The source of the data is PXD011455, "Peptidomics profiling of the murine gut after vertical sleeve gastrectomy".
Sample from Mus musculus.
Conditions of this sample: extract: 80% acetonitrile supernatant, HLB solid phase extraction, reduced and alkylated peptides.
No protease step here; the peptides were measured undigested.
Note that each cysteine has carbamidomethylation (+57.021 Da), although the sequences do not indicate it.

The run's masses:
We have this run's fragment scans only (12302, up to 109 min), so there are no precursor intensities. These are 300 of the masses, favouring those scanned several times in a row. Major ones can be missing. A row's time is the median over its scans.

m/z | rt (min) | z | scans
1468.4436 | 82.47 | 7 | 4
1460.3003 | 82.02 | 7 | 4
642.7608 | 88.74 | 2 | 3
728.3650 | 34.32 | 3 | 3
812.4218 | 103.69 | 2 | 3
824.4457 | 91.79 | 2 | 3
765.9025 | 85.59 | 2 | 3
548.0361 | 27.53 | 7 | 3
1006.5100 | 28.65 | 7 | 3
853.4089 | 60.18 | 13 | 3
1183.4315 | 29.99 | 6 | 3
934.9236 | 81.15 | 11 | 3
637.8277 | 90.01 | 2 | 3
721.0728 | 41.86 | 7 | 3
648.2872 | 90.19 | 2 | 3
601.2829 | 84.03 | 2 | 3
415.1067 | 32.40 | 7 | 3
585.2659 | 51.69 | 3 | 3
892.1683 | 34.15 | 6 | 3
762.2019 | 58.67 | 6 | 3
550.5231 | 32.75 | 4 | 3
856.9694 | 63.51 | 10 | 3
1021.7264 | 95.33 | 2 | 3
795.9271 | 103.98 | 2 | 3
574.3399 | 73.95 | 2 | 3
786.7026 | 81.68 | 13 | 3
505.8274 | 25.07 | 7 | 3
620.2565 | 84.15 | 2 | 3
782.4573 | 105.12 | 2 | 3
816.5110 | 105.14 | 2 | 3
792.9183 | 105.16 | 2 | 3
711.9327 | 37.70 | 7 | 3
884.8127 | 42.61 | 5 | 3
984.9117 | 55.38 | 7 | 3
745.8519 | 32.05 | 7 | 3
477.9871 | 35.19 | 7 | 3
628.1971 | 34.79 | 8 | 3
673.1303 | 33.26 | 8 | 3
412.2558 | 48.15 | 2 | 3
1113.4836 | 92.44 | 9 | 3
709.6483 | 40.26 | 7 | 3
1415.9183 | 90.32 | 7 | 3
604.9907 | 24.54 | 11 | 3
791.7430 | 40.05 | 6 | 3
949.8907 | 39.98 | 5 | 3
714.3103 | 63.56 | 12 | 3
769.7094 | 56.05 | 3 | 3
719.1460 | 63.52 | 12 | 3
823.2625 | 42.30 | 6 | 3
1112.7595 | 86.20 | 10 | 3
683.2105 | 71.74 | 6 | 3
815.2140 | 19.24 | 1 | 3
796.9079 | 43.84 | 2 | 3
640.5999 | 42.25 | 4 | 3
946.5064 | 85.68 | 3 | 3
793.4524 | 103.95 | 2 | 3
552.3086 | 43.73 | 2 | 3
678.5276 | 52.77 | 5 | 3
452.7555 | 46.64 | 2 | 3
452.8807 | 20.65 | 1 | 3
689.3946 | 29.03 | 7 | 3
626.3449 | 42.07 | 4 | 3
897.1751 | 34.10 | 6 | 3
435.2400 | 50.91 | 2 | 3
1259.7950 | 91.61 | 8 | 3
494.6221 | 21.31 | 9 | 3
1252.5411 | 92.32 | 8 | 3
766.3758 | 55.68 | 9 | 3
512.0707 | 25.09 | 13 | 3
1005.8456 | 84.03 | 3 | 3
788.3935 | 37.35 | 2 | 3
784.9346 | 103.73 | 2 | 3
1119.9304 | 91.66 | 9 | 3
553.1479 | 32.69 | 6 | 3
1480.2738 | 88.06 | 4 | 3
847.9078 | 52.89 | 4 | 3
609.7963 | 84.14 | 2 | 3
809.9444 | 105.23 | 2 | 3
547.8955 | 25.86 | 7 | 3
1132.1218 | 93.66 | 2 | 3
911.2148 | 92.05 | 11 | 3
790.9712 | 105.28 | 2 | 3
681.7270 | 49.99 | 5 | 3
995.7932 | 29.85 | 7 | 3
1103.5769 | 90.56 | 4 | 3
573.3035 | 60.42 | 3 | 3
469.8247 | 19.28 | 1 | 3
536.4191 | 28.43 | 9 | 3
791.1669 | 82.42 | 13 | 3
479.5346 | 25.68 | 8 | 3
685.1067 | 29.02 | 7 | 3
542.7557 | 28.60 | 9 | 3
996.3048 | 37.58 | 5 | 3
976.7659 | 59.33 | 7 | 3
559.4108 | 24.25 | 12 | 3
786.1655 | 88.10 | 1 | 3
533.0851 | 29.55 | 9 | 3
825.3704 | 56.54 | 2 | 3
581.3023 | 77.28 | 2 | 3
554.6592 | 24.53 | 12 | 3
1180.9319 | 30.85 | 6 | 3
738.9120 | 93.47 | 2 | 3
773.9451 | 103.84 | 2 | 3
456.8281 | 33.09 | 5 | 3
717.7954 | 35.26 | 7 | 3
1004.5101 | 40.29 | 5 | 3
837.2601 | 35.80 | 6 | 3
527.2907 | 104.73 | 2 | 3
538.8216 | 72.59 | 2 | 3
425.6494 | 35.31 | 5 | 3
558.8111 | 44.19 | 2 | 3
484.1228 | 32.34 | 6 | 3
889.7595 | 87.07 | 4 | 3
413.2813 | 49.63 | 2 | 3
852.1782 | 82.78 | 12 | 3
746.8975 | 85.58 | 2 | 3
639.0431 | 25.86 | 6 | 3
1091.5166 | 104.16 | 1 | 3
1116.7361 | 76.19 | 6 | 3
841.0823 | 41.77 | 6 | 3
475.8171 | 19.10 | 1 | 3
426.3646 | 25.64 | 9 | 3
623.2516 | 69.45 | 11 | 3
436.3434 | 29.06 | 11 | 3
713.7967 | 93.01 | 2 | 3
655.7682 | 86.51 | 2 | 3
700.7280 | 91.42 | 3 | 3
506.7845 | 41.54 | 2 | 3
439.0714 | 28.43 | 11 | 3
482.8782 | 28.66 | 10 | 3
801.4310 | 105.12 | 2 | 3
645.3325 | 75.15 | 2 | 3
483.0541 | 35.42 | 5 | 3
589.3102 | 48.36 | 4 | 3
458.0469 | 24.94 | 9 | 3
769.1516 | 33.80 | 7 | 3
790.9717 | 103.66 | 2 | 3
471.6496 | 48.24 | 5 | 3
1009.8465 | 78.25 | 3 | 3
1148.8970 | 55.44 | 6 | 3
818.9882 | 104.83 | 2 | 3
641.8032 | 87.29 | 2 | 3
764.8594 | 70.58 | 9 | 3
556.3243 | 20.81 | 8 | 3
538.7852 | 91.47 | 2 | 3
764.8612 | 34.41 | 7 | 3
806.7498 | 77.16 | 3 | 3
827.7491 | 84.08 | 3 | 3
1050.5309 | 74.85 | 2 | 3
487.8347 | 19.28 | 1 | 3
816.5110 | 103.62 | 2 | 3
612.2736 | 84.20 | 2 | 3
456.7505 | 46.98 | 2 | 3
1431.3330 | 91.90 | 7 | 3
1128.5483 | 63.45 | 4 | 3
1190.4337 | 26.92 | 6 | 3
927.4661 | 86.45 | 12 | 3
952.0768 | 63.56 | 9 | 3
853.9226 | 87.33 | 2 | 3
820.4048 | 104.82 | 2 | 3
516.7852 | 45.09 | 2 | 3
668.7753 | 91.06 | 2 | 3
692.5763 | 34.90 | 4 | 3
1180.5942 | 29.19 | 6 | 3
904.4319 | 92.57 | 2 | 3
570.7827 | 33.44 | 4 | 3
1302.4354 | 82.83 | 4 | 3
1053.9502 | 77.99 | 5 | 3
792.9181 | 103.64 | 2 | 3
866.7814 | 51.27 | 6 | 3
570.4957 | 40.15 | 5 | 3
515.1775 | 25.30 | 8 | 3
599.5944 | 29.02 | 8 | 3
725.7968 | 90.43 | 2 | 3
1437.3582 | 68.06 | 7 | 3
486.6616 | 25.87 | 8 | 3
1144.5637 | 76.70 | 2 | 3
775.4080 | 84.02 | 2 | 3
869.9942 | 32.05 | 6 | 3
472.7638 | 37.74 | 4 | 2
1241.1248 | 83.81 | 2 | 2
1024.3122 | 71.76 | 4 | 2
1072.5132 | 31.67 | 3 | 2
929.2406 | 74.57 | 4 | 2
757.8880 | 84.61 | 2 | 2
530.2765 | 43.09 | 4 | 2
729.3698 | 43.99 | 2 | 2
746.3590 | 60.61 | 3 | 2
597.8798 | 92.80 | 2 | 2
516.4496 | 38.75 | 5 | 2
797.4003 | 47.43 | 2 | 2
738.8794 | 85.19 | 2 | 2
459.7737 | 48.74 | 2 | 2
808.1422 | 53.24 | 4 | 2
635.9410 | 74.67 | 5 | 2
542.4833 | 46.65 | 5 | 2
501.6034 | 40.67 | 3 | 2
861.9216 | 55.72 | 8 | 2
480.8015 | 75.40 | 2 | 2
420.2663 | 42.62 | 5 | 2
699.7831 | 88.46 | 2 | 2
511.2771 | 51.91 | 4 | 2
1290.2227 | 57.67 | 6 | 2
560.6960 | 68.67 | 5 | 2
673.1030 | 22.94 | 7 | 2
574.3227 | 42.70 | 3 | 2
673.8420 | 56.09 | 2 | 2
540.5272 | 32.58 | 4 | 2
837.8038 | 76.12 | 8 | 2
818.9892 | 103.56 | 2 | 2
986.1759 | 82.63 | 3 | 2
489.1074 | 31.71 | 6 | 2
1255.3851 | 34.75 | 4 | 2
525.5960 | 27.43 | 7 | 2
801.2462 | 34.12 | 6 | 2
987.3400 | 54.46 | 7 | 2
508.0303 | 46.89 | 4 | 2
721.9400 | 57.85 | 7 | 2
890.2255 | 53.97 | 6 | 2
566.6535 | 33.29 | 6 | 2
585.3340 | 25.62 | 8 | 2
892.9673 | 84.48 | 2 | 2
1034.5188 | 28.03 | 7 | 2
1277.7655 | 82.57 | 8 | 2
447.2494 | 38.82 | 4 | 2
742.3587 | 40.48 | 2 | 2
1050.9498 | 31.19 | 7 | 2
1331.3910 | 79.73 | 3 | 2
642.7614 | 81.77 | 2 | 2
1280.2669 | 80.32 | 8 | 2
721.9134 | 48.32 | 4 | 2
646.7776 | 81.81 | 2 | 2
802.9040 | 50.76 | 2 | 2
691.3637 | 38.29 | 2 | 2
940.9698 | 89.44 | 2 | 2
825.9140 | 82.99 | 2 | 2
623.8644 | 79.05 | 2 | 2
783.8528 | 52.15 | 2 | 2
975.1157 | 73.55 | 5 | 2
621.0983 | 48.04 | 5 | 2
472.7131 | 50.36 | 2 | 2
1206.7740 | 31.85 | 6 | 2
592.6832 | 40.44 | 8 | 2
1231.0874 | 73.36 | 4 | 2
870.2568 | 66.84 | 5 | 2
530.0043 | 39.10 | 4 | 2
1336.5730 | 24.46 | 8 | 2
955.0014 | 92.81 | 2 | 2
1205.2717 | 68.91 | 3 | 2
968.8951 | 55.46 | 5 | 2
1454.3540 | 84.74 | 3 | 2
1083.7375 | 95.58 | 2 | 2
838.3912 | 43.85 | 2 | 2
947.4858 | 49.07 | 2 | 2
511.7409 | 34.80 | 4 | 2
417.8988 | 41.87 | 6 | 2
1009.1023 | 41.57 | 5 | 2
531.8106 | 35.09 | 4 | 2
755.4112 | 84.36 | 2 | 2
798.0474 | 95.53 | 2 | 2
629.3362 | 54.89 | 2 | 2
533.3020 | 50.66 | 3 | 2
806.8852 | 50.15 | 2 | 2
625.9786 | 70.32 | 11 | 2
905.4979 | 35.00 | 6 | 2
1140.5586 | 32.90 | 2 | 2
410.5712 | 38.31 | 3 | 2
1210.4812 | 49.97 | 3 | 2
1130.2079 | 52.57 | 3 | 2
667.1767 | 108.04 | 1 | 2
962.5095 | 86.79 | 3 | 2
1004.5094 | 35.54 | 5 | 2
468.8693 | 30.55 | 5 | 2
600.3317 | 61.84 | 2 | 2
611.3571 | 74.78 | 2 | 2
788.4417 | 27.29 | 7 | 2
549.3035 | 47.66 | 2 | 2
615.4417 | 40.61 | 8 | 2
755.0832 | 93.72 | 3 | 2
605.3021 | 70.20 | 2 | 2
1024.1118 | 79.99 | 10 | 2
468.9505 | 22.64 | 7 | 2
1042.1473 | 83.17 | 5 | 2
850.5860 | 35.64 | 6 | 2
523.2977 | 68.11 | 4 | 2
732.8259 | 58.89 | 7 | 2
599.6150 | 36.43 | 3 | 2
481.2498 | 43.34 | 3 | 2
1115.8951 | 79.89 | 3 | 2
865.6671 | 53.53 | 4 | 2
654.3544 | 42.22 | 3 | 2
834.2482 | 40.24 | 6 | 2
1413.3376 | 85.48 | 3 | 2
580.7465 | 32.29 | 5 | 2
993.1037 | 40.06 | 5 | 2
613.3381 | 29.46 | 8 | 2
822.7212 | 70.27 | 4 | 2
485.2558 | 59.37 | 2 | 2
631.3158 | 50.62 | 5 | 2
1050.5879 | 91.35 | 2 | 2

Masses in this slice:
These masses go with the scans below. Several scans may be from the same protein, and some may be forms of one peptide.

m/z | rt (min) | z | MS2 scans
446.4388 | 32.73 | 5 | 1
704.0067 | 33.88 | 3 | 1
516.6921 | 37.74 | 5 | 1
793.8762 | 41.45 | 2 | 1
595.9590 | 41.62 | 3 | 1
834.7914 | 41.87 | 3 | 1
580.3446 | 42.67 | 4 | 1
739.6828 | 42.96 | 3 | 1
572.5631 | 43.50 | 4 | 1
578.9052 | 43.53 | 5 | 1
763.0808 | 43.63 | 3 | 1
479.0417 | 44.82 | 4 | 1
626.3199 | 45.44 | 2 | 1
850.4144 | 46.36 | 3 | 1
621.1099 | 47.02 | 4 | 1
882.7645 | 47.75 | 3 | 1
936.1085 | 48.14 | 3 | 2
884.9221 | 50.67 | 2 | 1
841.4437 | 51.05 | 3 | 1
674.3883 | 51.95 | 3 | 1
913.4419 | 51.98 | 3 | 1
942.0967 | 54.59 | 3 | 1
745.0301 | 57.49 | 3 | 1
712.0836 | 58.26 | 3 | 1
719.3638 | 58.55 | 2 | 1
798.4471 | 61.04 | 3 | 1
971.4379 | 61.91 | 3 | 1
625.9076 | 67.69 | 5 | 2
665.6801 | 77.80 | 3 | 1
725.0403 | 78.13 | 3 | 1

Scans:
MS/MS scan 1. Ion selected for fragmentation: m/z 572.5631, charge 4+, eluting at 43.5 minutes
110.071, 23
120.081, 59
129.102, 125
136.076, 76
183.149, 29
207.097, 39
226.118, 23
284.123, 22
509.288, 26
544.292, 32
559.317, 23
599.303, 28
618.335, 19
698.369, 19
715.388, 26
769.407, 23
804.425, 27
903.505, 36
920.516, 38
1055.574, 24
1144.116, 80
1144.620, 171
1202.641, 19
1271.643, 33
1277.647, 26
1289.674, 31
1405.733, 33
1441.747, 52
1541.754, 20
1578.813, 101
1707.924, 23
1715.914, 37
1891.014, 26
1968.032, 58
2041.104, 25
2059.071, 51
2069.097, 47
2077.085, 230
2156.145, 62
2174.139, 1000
Proposed peptides:
1. LPGELAKHAVSEGTKAVTKYTS [0.99]
Source protein: Histone H2B type 1-C/E/G (H2bc4, Q6ZWY9) (or a close relative)
Explained peaks:
mz,ion
2174.14,y21
2077.09,y20
1144.62,precursor 2+ isotope
1578.81,y15
1144.12,precursor 2+
136.08,imm Y
2156.15,y21-H2O
1441.75,y14
2059.07,y20-H2O
207.10,y2
1271.64,y12
544.29,y21 4+
1289.67,b13
183.15,a2
599.30,y5
1891.01,y18
1055.57,y10
110.07,imm H
769.41,y7
284.12,internal-PGE
698.37,y6

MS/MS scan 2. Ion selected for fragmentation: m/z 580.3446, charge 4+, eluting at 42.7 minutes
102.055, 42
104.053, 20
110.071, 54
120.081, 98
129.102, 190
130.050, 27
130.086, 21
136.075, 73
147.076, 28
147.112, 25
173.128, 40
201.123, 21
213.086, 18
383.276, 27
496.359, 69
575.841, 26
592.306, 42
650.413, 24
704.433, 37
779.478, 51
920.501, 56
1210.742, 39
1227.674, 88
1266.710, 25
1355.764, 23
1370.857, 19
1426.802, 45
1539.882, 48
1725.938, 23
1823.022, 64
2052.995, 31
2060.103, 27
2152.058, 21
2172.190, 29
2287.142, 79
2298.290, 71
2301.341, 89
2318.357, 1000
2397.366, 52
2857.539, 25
Proposed peptides:
1. RLLLPGELAKHAVSEGTKAVTK [0.90]
Source protein: Histone H2B type 1-C/E/G (H2bc4, Q6ZWY9) (or a close relative)
Explained peaks:
mz,ion
2318.36,precursor
129.10,y1-H2O
1227.67,y12
496.36,b4
1823.02,y18
920.50,y9
110.07,imm H
779.48,b7
1539.88,y15
1426.80,y14
102.06,imm E
1210.74,b11-H2O
704.43,y7
383.28,b3
575.84,precursor-H2O 4+
147.11,y1
1355.76,y13
1725.94,y17
201.12,y4-NH3 2+
130.09,y1-NH3

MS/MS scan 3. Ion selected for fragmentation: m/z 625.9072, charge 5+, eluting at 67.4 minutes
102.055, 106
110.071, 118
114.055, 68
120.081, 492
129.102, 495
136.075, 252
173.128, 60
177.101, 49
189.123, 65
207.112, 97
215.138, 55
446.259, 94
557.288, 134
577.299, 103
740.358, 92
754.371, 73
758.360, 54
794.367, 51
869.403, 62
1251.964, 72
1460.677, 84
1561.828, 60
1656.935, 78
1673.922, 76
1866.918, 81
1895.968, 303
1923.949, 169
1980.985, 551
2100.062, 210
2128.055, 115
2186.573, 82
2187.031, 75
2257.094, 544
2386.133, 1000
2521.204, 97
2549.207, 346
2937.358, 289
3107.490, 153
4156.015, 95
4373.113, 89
Proposed peptides: unidentified

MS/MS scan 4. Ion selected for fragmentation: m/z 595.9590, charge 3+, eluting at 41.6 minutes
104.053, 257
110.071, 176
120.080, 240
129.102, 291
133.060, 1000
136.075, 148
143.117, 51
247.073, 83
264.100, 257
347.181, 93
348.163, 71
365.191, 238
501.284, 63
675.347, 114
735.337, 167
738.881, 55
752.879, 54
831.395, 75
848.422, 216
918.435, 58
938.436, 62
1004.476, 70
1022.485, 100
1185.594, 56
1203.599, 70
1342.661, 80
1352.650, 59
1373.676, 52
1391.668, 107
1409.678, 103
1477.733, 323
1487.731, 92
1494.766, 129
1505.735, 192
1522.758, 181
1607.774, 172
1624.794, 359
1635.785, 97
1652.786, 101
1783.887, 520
Proposed peptides:
1. QVHPDTGISSKAMGIMN [0.99]
Source protein: Histone H2B type 1-C/E/G (H2bc4, Q6ZWY9) (or a close relative)
Explained peaks:
mz,ion
133.06,y1
104.05,imm M
264.10,y2
365.19,b3
848.42,b8
1505.74,b15-NH3
1522.76,b15
110.07,imm H
735.34,b7
1494.77,a15
1391.67,b14-H2O
1409.68,b14
1022.49,b10
1635.79,b16-H2O
347.18,b3-H2O
247.07,y2-NH3
831.40,b8-NH3
348.16,b3-NH3
1004.48,b10-H2O
1203.60,b12-H2O
938.44,y9
1352.65,b13
918.44,b9-NH3
752.88,b15-H2O 2+

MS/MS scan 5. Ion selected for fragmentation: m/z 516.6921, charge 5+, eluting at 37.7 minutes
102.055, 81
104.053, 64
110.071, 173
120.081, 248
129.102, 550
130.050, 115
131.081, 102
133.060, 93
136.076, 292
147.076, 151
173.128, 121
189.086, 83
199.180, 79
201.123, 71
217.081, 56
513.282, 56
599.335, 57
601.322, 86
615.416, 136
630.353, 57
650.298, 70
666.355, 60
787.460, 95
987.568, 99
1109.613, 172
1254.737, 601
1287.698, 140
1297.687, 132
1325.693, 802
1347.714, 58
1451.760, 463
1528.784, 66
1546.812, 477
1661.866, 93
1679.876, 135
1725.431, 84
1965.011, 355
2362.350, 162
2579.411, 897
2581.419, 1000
Proposed peptides:
1. SEYRPKIKGEHPGLSIGDVAKKLG [0.90]
Source protein: High mobility group protein B1 (Hmgb1, P63158)
Explained peaks:
mz,ion
2579.41,precursor
1325.69,b11
1254.74,y13
1965.01,b18
136.08,imm Y
110.07,imm H
615.42,y6
1679.88,b15
1297.69,a11
787.46,y8
1661.87,b15-H2O
189.09,a2
102.06,imm E
217.08,b2
513.28,precursor-NH3 5+

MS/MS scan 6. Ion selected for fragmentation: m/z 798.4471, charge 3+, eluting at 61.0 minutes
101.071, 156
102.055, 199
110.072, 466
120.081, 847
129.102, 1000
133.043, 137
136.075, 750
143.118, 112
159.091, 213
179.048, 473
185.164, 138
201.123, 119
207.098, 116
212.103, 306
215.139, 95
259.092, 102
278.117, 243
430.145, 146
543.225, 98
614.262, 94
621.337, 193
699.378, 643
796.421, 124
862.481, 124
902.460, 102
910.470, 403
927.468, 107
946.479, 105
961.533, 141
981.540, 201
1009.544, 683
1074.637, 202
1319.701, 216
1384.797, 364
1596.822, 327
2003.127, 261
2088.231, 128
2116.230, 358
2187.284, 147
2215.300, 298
Proposed peptides:
1. RVAVSADPNVPNVIVTRLTLVC [0.90]
Source protein: Rho GDP-dissociation inhibitor 1 (Arhgdia, Q99PT1)
Explained peaks:
mz,ion
120.08,b2-NH3 2+
1009.54,b10
699.38,b7
179.05,y1
910.47,b9
1384.80,y12
2116.23,b20
212.10,internal-PN
2215.30,b21
2003.13,b19
278.12,y2
1319.70,b13
1074.64,y9
981.54,a10
621.34,internal-PNVPNV
2187.28,a21
961.53,y8
133.04,imm C(cam)
2088.23,a20
796.42,b8
862.48,y7
201.12,internal-VT
215.14,internal-LT

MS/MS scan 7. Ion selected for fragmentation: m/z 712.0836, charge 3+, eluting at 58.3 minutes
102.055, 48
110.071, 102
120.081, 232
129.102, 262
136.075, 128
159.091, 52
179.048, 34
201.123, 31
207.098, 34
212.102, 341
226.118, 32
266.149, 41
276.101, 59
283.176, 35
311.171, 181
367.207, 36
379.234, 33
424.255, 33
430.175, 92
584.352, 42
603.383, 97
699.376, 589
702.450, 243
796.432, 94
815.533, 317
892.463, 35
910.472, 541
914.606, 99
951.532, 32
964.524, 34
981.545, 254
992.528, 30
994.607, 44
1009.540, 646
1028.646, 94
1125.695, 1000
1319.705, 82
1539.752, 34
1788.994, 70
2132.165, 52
Against scan 6, the neutral mass is about 259.09 Da lighter. The peaks in common include scan 6's b7, b8, b9, b10 and b13. Moved by the same mass: scan 6's y7 to 603.38 (y5 here), y8 to 702.45 (y6 here), y9 to 815.53 (y7 here), y12 to 1125.70 (y10 here).
Proposed peptides:
1. RVAVSADPNVPNVIVTRLTL [0.99]
Source protein: Rho GDP-dissociation inhibitor 1 (Arhgdia, Q99PT1)
Explained peaks:
mz,ion
1125.70,y10
1009.54,b10
699.38,b7
910.47,b9
212.10,internal-PN
815.53,y7
981.55,a10
702.45,y6
120.08,b2-NH3 2+
311.17,internal-PNV
914.61,y8
603.38,y5
1028.65,y9
796.43,b8
1319.71,b13
1788.99,b17
584.35,b6
892.46,b9-H2O
424.26,internal-PNVI
201.12,internal-VT

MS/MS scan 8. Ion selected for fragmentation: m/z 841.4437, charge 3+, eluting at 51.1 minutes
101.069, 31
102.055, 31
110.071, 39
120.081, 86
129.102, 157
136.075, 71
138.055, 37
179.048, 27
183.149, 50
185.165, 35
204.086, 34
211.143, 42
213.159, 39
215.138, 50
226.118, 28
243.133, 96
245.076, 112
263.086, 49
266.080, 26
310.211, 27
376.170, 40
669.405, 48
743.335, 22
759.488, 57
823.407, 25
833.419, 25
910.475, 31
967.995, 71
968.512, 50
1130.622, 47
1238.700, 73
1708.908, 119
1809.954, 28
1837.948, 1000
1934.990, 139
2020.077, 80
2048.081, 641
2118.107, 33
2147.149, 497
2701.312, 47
Proposed peptides:
1. VRPPVPLPASSHPASTNEPIVLED [0.90]
Source protein: Metastasis-associated protein MTA2 (Mta2, Q9R190)
Explained peaks:
mz,ion
1837.95,b18
2048.08,b20
2147.15,b21
1934.99,b19
1708.91,b17
245.08,y2-H2O
243.13,internal-LE
120.08,b2-NH3 2+
2020.08,a20
1238.70,b12
968.00,b19 2+
759.49,b7
215.14,internal-LE-CO
183.15,internal-PL-CO
263.09,y2
1130.62,b22 2+
211.14,internal-PL
376.17,y3
110.07,imm H
213.16,internal-IV
185.17,internal-IV-CO
102.06,imm E
910.48,b18-H2O 2+
1809.95,a18
310.21,internal-VPL

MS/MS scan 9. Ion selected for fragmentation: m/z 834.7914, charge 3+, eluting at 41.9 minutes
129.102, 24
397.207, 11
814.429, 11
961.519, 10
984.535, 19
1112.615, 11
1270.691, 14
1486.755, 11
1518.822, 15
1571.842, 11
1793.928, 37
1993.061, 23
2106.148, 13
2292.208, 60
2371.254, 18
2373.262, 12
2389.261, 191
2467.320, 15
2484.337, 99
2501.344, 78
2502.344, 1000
Against scan 1, this peptide measures about 215.13 Da heavier. Shifted by that mass: that scan's y5 to 814.43 (y7 here), y7 to 984.54 (y9 here), y10 to 1270.69 (y12 here), y12 to 1486.76 (y14 here), y15 to 1793.93 (y17 here).
Proposed peptides:
1. LPGELAKHAVSEGTKAVTKYTSSK [0.90]
Source protein: Histone H2B type 1-C/E/G (H2bc4, Q6ZWY9) (or a close relative)
Explained peaks:
mz,ion
2502.34,precursor
2389.26,y23
2292.21,y22
1793.93,y17
129.10,y1-H2O
1993.06,y19
984.54,y9
2371.25,y23-H2O
1518.82,b15
1270.69,y12
2106.15,y20
1571.84,b16-H2O
397.21,b4
1486.76,y14
814.43,y7
1112.62,y10
961.52,y18 2+

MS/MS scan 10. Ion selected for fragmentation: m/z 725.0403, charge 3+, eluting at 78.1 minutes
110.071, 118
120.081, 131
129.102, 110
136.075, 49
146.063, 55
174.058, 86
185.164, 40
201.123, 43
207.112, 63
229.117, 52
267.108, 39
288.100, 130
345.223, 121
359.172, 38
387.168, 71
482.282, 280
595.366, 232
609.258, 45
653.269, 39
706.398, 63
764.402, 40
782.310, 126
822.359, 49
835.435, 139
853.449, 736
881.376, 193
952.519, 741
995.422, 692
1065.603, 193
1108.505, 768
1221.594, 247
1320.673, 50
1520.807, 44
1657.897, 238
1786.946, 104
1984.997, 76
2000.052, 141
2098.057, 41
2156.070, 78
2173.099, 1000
Proposed peptides:
1. (ac)-MNVEHEVNLLVEEIHRLG [0.99]
Source protein: Costars family protein ABRACL (Abracl, Q4KML4)
Explained peaks:
mz,ion
2173.10,precursor
1108.51,b9
952.52,y8
853.45,y7
995.42,b8
482.28,y4
1221.59,b10
1657.90,y14
595.37,y5
1065.60,y9
881.38,b7
2000.05,y17
835.44,y7-H2O
288.10,b2
782.31,b6
345.22,y3
110.07,imm H
1786.95,y15
174.06,b1
1985.00,b16
387.17,b3
706.40,y6-H2O
146.06,a1
229.12,internal-VE
201.12,internal-VE-CO
2098.06,b17
267.11,internal-EH
653.27,b5
359.17,a3

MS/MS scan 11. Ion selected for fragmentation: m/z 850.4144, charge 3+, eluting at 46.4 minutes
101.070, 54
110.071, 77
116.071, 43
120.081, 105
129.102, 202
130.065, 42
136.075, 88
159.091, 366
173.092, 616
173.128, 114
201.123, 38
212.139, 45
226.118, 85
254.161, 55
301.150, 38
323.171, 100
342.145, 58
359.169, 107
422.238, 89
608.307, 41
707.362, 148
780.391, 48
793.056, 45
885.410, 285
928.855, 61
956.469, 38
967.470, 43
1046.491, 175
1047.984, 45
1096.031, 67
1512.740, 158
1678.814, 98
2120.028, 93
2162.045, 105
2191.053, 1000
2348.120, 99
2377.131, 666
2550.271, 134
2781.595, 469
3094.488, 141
Proposed peptides:
1. RPPPVCPPPKCPEPCPPQVWPG [0.90]
Source protein: Small proline-rich protein 2A1 (Sprr2a1, Q9CQK8)
Explained peaks:
mz,ion
2191.05,b19
2377.13,b20
173.09,y2
159.09,imm W
885.41,b15 2+
1046.49,b18 2+
1512.74,b13
707.36,b6
359.17,y3
323.17,internal-PPQ
422.24,internal-PPQV
226.12,internal-PQ
1096.03,b19 2+
254.16,b2
101.07,imm Q
780.39,y7

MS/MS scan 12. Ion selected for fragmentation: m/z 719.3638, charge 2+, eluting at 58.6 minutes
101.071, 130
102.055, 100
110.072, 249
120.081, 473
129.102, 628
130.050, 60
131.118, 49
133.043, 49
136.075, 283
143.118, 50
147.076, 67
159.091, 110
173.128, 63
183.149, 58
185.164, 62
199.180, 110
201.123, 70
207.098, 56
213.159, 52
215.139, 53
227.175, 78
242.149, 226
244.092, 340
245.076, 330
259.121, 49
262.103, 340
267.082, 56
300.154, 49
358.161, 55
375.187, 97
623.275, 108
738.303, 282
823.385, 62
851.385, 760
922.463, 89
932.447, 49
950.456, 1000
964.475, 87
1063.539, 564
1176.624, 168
Proposed peptides:
1. GVHDDVDIVLLQD [0.99]
Source protein: Costars family protein ABRACL (Abracl, Q4KML4)
Explained peaks:
mz,ion
950.46,b9
851.39,b8
129.10,a2
1063.54,b10
244.09,y2-H2O
262.10,y2
245.08,y2-NH3
738.30,b7
110.07,imm H
242.15,internal-LQ
1176.62,b11
101.07,imm Q
199.18,internal-LL-CO
623.28,b6
375.19,y3
922.46,a9
227.18,internal-LL
185.16,internal-IV-CO
358.16,y3-NH3
213.16,internal-IV
932.45,b9-H2O

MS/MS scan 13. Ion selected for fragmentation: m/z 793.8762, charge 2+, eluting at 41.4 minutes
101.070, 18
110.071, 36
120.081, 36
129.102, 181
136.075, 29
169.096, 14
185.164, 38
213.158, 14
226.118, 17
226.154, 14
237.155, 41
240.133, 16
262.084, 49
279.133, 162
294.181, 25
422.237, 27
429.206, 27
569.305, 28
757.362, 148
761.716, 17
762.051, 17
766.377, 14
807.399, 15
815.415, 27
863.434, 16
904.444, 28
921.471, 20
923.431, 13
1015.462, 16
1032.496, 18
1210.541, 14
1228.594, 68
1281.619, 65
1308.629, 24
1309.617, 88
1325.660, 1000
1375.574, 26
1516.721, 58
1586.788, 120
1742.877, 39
Proposed peptides:
1. TCPPVQFPPCQQK [0.90]
Source protein: Small proline-rich protein 2A1 (Sprr2a1, Q9CQK8)
Explained peaks:
mz,ion
1325.66,y11
129.10,y1-H2O
757.36,y6
1228.59,y10
262.08,b2
120.08,imm F
904.44,y7
569.31,internal-PPVQF
422.24,internal-PPVQ
294.18,internal-PPV
1308.63,y11-NH3
1032.50,y8
101.07,imm Q
1015.46,y8-NH3

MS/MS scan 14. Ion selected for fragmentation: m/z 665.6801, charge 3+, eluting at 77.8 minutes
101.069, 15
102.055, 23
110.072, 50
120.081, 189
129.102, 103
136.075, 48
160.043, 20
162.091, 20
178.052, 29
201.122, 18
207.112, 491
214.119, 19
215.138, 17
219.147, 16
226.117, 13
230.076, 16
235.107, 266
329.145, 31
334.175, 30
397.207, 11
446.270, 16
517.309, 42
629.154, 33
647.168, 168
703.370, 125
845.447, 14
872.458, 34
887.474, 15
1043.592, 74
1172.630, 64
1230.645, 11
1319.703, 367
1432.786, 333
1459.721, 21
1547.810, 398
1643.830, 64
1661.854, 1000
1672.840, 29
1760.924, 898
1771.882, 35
Proposed peptides:
1. SFVNDIFERIAGEASRLA [0.99]
Source protein: Histone H2B type 1-C/E/G (H2bc4, Q6ZWY9) (or a close relative)
Explained peaks:
mz,ion
1661.85,y15
1760.92,y16
207.11,a2
1547.81,y14
1319.70,y12
1432.79,y13
235.11,b2
120.08,imm F
703.37,y7
1043.59,y10
1172.63,y11
1643.83,y15-H2O
517.31,y5
872.46,y16-NH3 2+
329.15,internal-VND
334.18,b3
102.06,imm E
214.12,internal-VN
230.08,internal-ND
446.27,y4

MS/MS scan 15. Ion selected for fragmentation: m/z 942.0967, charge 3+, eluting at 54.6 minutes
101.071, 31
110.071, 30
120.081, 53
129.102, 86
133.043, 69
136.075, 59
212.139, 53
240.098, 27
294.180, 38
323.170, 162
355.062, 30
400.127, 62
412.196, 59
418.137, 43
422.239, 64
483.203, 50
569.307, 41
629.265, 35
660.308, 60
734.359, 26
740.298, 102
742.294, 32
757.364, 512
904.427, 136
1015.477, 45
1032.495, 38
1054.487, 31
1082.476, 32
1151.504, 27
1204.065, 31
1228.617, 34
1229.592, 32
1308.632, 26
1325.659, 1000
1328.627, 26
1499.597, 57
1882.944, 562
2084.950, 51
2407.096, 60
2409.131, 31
Relative to scan 13, this peptide measures about 1237.53 Da heavier. Recurring here: scan 13's y6, y7, y8, y10 and y11. Shifted by that mass: scan 13's b2 to 1499.60 (b12 here).
Proposed peptides:
1. EQCPPQPWQSTCPPVQFPPCQQK [0.90]
Source protein: Small proline-rich protein 2A1 (Sprr2a1, Q9CQK8)
Explained peaks:
mz,ion
1325.66,y11
757.36,y6
323.17,internal-PPQ
904.43,y7
740.30,b6
129.10,y1-H2O
133.04,imm C(cam)
422.24,internal-PPVQ
400.13,b3-H2O
2407.10,y20
660.31,y5
412.20,internal-QPW
1499.60,b12
120.08,imm F
2084.95,y17
483.20,internal-QCPP
1015.48,y8-NH3
418.14,b3
569.31,internal-PPVQF
1032.50,y8
294.18,internal-PPV
1228.62,y10
1204.07,y20 2+
101.07,imm Q
240.10,b2-H2O
1151.50,b9
734.36,internal-PPQPWQ
1308.63,y11-NH3

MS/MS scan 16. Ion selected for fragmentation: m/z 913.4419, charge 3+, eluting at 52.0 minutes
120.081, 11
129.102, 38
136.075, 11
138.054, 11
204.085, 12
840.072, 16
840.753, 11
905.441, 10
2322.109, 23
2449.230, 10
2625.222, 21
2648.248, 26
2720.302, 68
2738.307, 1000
Proposed peptides:
1. (ac)-MDKNELVQKAKLAEQAERYDDMA [0.60]
Source protein: 14-3-3 protein zeta/delta (Ywhaz, P63101), if the peptide is right
Explained peaks:
mz,ion
2738.31,precursor
2322.11,y20
136.08,imm Y

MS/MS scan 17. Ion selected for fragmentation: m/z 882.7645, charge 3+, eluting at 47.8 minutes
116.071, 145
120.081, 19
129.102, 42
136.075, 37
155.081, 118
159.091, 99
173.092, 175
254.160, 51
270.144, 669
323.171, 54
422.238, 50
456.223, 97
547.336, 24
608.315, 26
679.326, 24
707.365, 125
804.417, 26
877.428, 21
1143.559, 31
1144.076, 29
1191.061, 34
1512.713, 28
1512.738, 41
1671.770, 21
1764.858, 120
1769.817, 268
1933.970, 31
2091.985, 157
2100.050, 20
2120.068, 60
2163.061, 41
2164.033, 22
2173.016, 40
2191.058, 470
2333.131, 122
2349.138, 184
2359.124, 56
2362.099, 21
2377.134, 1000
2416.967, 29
Against scan 11, the neutral mass is about 97.05 Da heavier. Recurring here: that scan's b2, b6, b13, b19 and b20. Shifted by that mass: scan 11's y2 to 270.14 (y3 here), y3 to 456.22 (y4 here).
Proposed peptides:
1. RPPPVCPPPKCPEPCPPQVWPGP [0.99]
Source protein: Small proline-rich protein 2A1 (Sprr2a1, Q9CQK8)
Explained peaks:
mz,ion
2377.13,b20
270.14,y3
2191.06,b19
1769.82,b15
2349.14,a20
173.09,y2
2091.99,b18
116.07,y1
707.37,b6
155.08,y2-H2O
159.09,imm W
456.22,y4
2359.12,b20-H2O
323.17,internal-PPQ
254.16,b2
422.24,internal-PPQV
1512.74,b13
2163.06,a19
608.32,internal-PPQVW
804.42,b7
547.34,b5
679.33,internal-PCPPQV

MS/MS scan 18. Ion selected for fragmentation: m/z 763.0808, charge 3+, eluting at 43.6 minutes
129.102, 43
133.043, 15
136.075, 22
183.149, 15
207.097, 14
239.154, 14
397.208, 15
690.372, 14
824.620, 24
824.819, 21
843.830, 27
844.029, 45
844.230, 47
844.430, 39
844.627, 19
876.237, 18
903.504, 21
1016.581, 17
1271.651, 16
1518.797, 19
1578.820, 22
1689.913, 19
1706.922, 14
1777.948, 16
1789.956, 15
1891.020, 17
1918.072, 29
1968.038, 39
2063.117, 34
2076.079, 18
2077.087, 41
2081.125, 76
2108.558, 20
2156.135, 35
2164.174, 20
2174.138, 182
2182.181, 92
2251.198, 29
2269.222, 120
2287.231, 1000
The same neutral mass as scan 1, at another charge and at about the same time. Shared peaks include that scan's y2, y12, y15, y18, y20 and y21.
Proposed peptides:
1. LPGELAKHAVSEGTKAVTKYTS [0.99]
Source protein: Histone H2B type 1-C/E/G (H2bc4, Q6ZWY9) (or a close relative)
Explained peaks:
mz,ion
2287.23,precursor
2174.14,y21
2182.18,b21
2081.13,b20
2077.09,y20
2156.14,y21-H2O
2063.12,b20-H2O
1918.07,b19
136.08,imm Y
1578.82,y15
2164.17,b21-H2O
1689.91,y16-NH3
1518.80,b15
1016.58,b10
1891.02,y18
1777.95,y17
1271.65,y12
183.15,a2
1789.96,b18
397.21,b4
207.10,y2
1706.92,y16

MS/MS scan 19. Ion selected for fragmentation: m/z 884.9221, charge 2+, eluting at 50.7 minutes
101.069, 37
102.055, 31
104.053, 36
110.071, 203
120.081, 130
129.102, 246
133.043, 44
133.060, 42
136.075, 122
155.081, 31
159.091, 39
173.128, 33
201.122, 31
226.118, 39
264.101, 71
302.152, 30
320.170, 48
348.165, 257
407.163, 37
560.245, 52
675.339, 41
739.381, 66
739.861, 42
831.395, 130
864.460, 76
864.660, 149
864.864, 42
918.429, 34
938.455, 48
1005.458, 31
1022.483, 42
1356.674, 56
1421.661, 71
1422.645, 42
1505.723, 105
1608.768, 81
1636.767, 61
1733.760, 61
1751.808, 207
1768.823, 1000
Compared with scan 4, the neutral mass is about 17.03 Da lighter. Shared peaks include that scan's y1 and y2. Shifted by that mass: that scan's b3 to 348.17, b8 to 831.40, b10 to 1005.46, b15 to 1505.72.
Proposed peptides:
1. (pyro)-QVHPDTGISSKAMGIMN [0.90]
Source protein: Histone H2B type 1-C/E/G (H2bc4, Q6ZWY9) (or a close relative)
Explained peaks:
mz,ion
1768.82,precursor
348.17,b3
110.07,imm H
831.40,b8
1505.72,b15
264.10,y2
1421.66,y14
1636.77,b16
560.25,b5
320.17,a3
133.06,y1
104.05,imm M
918.43,b9
1005.46,b10
302.15,internal-MGI

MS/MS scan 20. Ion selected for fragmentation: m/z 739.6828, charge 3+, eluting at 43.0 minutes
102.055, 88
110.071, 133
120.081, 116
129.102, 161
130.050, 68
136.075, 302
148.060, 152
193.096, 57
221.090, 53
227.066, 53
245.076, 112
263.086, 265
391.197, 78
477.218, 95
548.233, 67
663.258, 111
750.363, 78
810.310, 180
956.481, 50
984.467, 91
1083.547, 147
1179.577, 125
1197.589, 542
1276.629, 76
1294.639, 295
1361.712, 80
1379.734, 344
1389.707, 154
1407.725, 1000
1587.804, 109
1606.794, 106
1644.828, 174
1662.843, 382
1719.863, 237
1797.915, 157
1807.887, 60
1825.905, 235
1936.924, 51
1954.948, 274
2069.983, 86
Proposed peptides:
1. HTLFHNPHVNPLPTGYEDE [0.99]
Source protein: Cytochrome c oxidase subunit 6A1, mitochondrial (Cox6a1, P43024)
Explained peaks:
mz,ion
1407.73,b12
1197.59,b10
1662.84,b15
1379.73,a12
136.08,imm Y
1294.64,b11
1954.95,b17
263.09,y2
1825.91,b16
810.31,y7
1644.83,b15-H2O
1797.92,a16
1389.71,b12-H2O
148.06,y1
1083.55,b9
110.07,imm H
1179.58,b10-H2O
120.08,imm F
245.08,y2-H2O
663.26,internal-PTGYED
1587.80,b14-H2O
984.47,b8
102.06,imm E
2069.98,b18
750.36,b6
1276.63,b11-H2O
130.05,y1-H2O
548.23,internal-PTGYE
1807.89,b16-H2O
193.10,internal-GY-CO
221.09,internal-GY
1936.92,b17-H2O
956.48,a8

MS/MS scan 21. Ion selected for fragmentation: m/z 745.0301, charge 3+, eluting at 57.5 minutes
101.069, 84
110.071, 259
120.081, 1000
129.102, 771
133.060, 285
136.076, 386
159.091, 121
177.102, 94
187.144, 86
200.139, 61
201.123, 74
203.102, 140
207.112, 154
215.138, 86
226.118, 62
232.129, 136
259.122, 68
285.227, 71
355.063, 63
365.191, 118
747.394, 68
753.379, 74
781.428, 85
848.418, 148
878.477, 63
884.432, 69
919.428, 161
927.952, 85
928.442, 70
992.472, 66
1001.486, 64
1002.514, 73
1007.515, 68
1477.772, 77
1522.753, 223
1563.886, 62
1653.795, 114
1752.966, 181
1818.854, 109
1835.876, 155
Against scan 4, this peptide measures about 447.21 Da heavier. Recurring here: scan 4's b3, b8, b15 and y1.
Proposed peptides:
1. QVHPDTGISSKAMGIMNSFVN [0.90]
Source protein: Histone H2B type 1-C/E/G (H2bc4, Q6ZWY9) (or a close relative)
Explained peaks:
mz,ion
120.08,imm F
133.06,y1
110.07,imm H
1522.75,b15
919.43,b18-NH3 2+
848.42,b8
232.13,y2
365.19,b3
1653.80,b16
927.95,b18 2+
101.07,a1
201.12,internal-IS
753.38,b15-NH3 2+
884.43,b17 2+
992.47,b19-H2O 2+
1001.49,b19 2+
200.14,a2

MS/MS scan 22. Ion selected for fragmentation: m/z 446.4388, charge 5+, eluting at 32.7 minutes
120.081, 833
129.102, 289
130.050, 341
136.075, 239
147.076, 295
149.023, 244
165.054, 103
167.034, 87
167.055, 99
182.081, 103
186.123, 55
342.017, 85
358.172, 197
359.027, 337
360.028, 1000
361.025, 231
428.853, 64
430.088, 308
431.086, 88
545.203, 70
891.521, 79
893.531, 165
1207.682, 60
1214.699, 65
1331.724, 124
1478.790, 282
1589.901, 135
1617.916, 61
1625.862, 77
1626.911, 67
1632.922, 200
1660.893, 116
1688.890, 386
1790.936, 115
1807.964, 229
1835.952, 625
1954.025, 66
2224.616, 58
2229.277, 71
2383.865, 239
Proposed peptides:
1. GKGDPKKPRGKMSSYAFFVQ [0.90]
Source protein: High mobility group protein B1 (Hmgb1, P63158)
Explained peaks:
mz,ion
120.08,imm F
1835.95,b17
1688.89,b16
130.05,y1-NH3
147.08,y1
136.08,imm Y
1807.96,a17
358.17,b4
1660.89,a16
186.12,b2

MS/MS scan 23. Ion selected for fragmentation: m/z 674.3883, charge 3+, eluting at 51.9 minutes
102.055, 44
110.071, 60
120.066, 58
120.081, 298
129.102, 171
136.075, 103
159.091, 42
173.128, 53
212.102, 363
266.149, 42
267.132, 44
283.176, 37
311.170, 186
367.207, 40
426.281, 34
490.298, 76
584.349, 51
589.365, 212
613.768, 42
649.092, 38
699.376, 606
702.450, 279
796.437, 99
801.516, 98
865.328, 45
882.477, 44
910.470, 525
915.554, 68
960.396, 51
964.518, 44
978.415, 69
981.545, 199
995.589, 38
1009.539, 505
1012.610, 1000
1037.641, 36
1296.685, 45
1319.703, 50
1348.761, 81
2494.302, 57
Compared with scan 7, this peptide measures about 113.09 Da lighter. Recurring here: scan 7's b6, b7, b8, b9, b10 and b13. Shifted by that mass: scan 7's y5 to 490.30 (y4 here), y6 to 589.37 (y5 here), y7 to 702.45 (y6 here), y8 to 801.52 (y7 here), y9 to 915.55 (y8 here).
Proposed peptides:
1. RVAVSADPNVPNVIVTRLT [0.99]
Source protein: Rho GDP-dissociation inhibitor 1 (Arhgdia, Q99PT1)
Explained peaks:
mz,ion
1012.61,y9
699.38,b7
910.47,b9
1009.54,b10
212.10,internal-PN
120.08,b2-NH3 2+
702.45,y6
589.37,y5
981.55,a10
311.17,internal-PNV
796.44,b8
801.52,y7
490.30,y4
915.55,y8
120.07,y1
584.35,b6
1319.70,b13
102.06,y1-H2O
882.48,a9
995.59,y9-NH3
426.28,b4

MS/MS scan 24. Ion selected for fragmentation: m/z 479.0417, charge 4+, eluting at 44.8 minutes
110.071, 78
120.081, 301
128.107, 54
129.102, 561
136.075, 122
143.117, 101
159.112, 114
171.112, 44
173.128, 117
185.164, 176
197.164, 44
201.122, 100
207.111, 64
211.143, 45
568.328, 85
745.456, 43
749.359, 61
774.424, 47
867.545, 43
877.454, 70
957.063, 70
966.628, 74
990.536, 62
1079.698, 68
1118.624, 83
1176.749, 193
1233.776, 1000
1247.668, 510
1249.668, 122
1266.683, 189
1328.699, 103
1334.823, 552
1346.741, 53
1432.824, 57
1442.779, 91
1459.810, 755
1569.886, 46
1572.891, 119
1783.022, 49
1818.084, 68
Proposed peptides:
1. LVKIPLMKIKSMRENL [0.90]
Source protein: Pepsin A-5 (Pga5, Q9D106)
Explained peaks:
mz,ion
1459.81,y12
185.16,a2
1249.67,y10
1572.89,y13
1442.78,y12-NH3
1118.62,y9
877.45,y7
990.54,y8
749.36,y6
1783.02,y15-NH3

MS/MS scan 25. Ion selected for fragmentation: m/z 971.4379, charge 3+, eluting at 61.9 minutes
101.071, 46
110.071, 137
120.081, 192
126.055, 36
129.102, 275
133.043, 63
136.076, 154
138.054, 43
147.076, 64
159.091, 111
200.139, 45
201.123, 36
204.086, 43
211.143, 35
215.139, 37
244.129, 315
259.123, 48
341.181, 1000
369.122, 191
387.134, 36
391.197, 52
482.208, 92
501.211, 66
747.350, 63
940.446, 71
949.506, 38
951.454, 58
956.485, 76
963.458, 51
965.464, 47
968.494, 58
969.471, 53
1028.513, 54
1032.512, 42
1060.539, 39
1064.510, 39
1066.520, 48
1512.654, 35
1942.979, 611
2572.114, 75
Proposed peptides:
1. EPCLPSVWPGPCRPVVCYEQCPPQ [0.90]
Source protein: Small proline-rich protein 2A1 (Sprr2a1, Q9CQK8)
Explained peaks:
mz,ion
341.18,y3
244.13,y2
369.12,b3-H2O
136.08,imm Y
159.09,imm W
482.21,b4-H2O
2572.11,b21
501.21,y4
147.08,y1
133.04,imm C(cam)
101.07,imm Q
387.13,b3
211.14,internal-LP

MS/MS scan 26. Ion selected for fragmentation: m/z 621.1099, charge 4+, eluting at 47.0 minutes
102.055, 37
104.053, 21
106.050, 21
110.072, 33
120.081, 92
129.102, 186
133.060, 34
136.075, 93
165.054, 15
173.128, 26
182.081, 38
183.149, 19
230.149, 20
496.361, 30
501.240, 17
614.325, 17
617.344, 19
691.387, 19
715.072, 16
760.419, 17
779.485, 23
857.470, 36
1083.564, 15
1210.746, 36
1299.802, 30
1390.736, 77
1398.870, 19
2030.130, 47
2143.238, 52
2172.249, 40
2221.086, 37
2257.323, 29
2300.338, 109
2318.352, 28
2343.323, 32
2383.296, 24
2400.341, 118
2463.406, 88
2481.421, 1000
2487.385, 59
Relative to scan 2, the neutral mass is about 163.06 Da heavier. Recurring here: scan 2's b4 and b7. Shifted by that mass: that scan's y9 to 1083.56 (y10 here), y12 to 1390.74 (y13 here).
Proposed peptides:
1. RLLLPGELAKHAVSEGTKAVTKY [0.90]
Source protein: Histone H2B type 1-C/E/G (H2bc4, Q6ZWY9) (or a close relative)
Explained peaks:
mz,ion
2481.42,precursor
2300.34,b22
136.08,imm Y
1390.74,y13
2172.25,b21
182.08,y1
102.06,imm E
1210.75,b11-H2O
110.07,imm H
496.36,b4
1299.80,b12
779.49,b7
1398.87,b13
1083.56,y10

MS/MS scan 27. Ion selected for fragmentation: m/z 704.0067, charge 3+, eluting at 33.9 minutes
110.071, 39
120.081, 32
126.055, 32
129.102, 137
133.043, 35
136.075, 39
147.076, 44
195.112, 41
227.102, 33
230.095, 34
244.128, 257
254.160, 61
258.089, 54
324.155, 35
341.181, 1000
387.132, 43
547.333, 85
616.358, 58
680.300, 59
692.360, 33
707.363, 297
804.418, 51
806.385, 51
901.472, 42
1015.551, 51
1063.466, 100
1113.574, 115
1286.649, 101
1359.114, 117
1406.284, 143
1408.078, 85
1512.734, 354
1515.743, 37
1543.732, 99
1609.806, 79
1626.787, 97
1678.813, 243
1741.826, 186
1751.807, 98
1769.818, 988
Relative to scan 11, this peptide measures about 439.22 Da lighter. Shared peaks include scan 11's b2, b6 and b13.
Proposed peptides:
1. RPPPVCPPPKCPEPCPPQ [0.99]
Source protein: Small proline-rich protein 2A1 (Sprr2a1, Q9CQK8)
Explained peaks:
mz,ion
341.18,y3
1769.82,b15
1512.73,b13
707.36,b6
244.13,y2
1741.83,a15
1286.65,b11
1751.81,b15-H2O
547.33,b5
1609.81,b14
254.16,b2
258.09,internal-CP
804.42,b7
147.08,y1
387.13,internal-CPE
901.47,b8
195.11,internal-PP
324.16,y3-NH3
133.04,imm C(cam)
230.10,internal-CP-CO
692.36,b12 2+
227.10,y2-NH3

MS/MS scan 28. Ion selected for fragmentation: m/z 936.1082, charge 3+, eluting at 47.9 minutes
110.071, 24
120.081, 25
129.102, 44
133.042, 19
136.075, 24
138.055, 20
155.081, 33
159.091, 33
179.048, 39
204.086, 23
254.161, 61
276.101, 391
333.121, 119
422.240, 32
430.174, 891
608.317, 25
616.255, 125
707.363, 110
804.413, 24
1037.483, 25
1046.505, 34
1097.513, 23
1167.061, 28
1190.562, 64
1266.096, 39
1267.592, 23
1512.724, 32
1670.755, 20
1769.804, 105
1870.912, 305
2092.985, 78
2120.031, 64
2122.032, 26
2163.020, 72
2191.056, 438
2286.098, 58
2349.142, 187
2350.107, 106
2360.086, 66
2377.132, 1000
Against scan 17, the neutral mass is about 160.03 Da heavier. Recurring here: that scan's b2, b6, b7, b19 and b20. Moved by the same mass: that scan's y1 to 276.10 (y2 here), y2 to 333.12 (y3 here), y3 to 430.17 (y4 here), y4 to 616.26 (y5 here).
Proposed peptides:
1. RPPPVCPPPKCPEPCPPQVWPGPC [0.90]
Source protein: Small proline-rich protein 2A1 (Sprr2a1, Q9CQK8)
Explained peaks:
mz,ion
2377.13,b20
430.17,y4
2191.06,b19
276.10,y2
2349.14,a20
616.26,y5
333.12,y3
707.36,b6
2360.09,b20-NH3
254.16,b2
1266.10,b22 2+
179.05,y1
1046.51,b18 2+
159.09,imm W
155.08,internal-PG
422.24,internal-PPQV
608.32,internal-PPQVW
1037.48,y9
804.41,b7
133.04,imm C(cam)

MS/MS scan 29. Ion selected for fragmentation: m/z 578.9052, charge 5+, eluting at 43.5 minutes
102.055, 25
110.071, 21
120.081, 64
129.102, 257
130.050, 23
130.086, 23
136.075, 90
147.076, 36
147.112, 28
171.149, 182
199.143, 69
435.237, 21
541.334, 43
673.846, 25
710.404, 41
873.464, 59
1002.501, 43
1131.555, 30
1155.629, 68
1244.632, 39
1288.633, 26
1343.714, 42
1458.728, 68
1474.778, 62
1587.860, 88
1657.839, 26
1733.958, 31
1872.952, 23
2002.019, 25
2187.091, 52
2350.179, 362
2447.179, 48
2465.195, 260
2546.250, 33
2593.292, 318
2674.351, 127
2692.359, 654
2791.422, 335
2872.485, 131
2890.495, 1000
Proposed peptides:
1. VVVKDYGKESQAKDVIEEYFKCKK [0.99]
Source protein: Small ribosomal subunit protein eS12 (Rps12, P63323)
Explained peaks:
mz,ion
2890.50,precursor
2692.36,y22
2350.18,y19
2791.42,y23
2593.29,y21
2465.20,y20
129.10,y1-H2O
171.15,a2
2674.35,y22-H2O
136.08,imm Y
199.14,b2
1458.73,y11
120.08,imm F
873.46,y6
2187.09,y18
2447.18,y20-H2O
541.33,b5
1002.50,y7
1343.71,y10
710.40,y5
1244.63,y9
1131.56,y8
147.11,y1
1288.63,y21-NH3 2+
102.06,imm E
130.09,y1-NH3
1872.95,y15
435.24,y3

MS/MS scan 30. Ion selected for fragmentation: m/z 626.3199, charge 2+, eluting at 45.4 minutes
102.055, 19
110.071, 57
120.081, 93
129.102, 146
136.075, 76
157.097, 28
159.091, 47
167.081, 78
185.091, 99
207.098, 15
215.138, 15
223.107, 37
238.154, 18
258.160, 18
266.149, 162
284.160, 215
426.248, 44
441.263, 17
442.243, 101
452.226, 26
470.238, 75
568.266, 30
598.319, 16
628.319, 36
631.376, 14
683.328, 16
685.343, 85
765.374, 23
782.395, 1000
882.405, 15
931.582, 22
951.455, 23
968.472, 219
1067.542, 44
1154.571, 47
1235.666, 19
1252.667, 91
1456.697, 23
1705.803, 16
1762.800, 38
Proposed peptides:
1. PSVWPGPCRPV [0.99]
Source protein: Small proline-rich protein 2A1 (Sprr2a1, Q9CQK8)
Explained peaks:
mz,ion
782.40,y7
968.47,y8
284.16,b3
266.15,b3-H2O
442.24,a4
185.09,b2
685.34,y6
167.08,b2-H2O
470.24,b4
159.09,imm W
1154.57,y10
1067.54,y9
628.32,y5
568.27,internal-PGPCR
157.10,a2
452.23,b4-H2O
765.37,y7-NH3
951.46,y8-NH3
215.14,y2

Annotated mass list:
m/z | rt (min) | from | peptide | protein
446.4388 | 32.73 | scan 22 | GKGDPKKPRGKMSSYAFFVQ | Hmgb1
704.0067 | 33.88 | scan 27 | RPPPVCPPPKCPEPCPPQ | Sprr2a1
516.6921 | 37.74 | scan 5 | SEYRPKIKGEHPGLSIGDVAKKLG | Hmgb1
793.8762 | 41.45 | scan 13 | TCPPVQFPPCQQK | Sprr2a1
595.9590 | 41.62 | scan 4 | QVHPDTGISSKAMGIMN | H2bc4 (or a close relative)
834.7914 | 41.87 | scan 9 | LPGELAKHAVSEGTKAVTKYTSSK | H2bc4 (or a close relative)
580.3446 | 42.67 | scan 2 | RLLLPGELAKHAVSEGTKAVTK | H2bc4 (or a close relative)
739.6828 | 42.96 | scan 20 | HTLFHNPHVNPLPTGYEDE | Cox6a1
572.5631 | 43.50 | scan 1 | LPGELAKHAVSEGTKAVTKYTS | H2bc4 (or a close relative)
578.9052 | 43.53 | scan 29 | VVVKDYGKESQAKDVIEEYFKCKK | Rps12
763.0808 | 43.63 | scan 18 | LPGELAKHAVSEGTKAVTKYTS | H2bc4 (or a close relative)
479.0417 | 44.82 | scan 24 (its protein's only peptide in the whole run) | LVKIPLMKIKSMRENL | Pga5 (rests on one peptide)
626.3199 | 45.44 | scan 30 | PSVWPGPCRPV | Sprr2a1
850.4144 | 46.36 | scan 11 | RPPPVCPPPKCPEPCPPQVWPG | Sprr2a1
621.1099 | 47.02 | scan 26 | RLLLPGELAKHAVSEGTKAVTKY | H2bc4 (or a close relative)
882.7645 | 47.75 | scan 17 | RPPPVCPPPKCPEPCPPQVWPGP | Sprr2a1
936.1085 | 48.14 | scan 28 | RPPPVCPPPKCPEPCPPQVWPGPC | Sprr2a1
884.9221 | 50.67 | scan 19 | (pyro)-QVHPDTGISSKAMGIMN | H2bc4 (or a close relative)
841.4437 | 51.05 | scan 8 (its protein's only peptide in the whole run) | VRPPVPLPASSHPASTNEPIVLED | Mta2 (rests on one peptide)
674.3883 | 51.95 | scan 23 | RVAVSADPNVPNVIVTRLT | Arhgdia
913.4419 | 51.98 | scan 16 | (ac)-MDKNELVQKAKLAEQAERYDDMA (uncertain) | Ywhaz, if the peptide is right
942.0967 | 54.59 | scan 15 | EQCPPQPWQSTCPPVQFPPCQQK | Sprr2a1
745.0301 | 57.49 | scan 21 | QVHPDTGISSKAMGIMNSFVN | H2bc4 (or a close relative)
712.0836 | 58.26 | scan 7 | RVAVSADPNVPNVIVTRLTL | Arhgdia
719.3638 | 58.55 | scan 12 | GVHDDVDIVLLQD | Abracl
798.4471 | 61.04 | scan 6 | RVAVSADPNVPNVIVTRLTLVC | Arhgdia
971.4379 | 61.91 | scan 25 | EPCLPSVWPGPCRPVVCYEQCPPQ | Sprr2a1
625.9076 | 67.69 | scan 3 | not assigned | -
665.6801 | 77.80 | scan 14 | SFVNDIFERIAGEASRLA | H2bc4 (or a close relative)
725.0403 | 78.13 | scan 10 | (ac)-MNVEHEVNLLVEEIHRLG | Abracl

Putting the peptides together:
- Scans 1, 2, 4, 9, 14, 18, 19, 21 and 26: 7 peptides of Histone H2B type 1-C/E/G (H2bc4, Q6ZWY9). These scans cover residues 48-82 and 100-126 of its 126 residues. Each could also come from a close relative.
- Scans 5 and 22: 2 peptides of High mobility group protein B1 (Hmgb1, P63158). These scans cover residues 2-21 and 107-130 of its 215 residues.
- Scans 6, 7 and 23: 3 peptides of Rho GDP-dissociation inhibitor 1 (Arhgdia, Q99PT1). These scans cover residues 58-79 of its 204 residues.
- Scans 10 and 12: 2 peptides of Costars family protein ABRACL (Abracl, Q4KML4). These scans cover residues 1-18 and 69-81 of its 81 residues.
- Scans 11, 13, 15, 17, 25, 27, 28 and 30: 8 peptides of Small proline-rich protein 2A1 (Sprr2a1, Q9CQK8). These scans cover residues 13-36 and 43-83 of its 83 residues.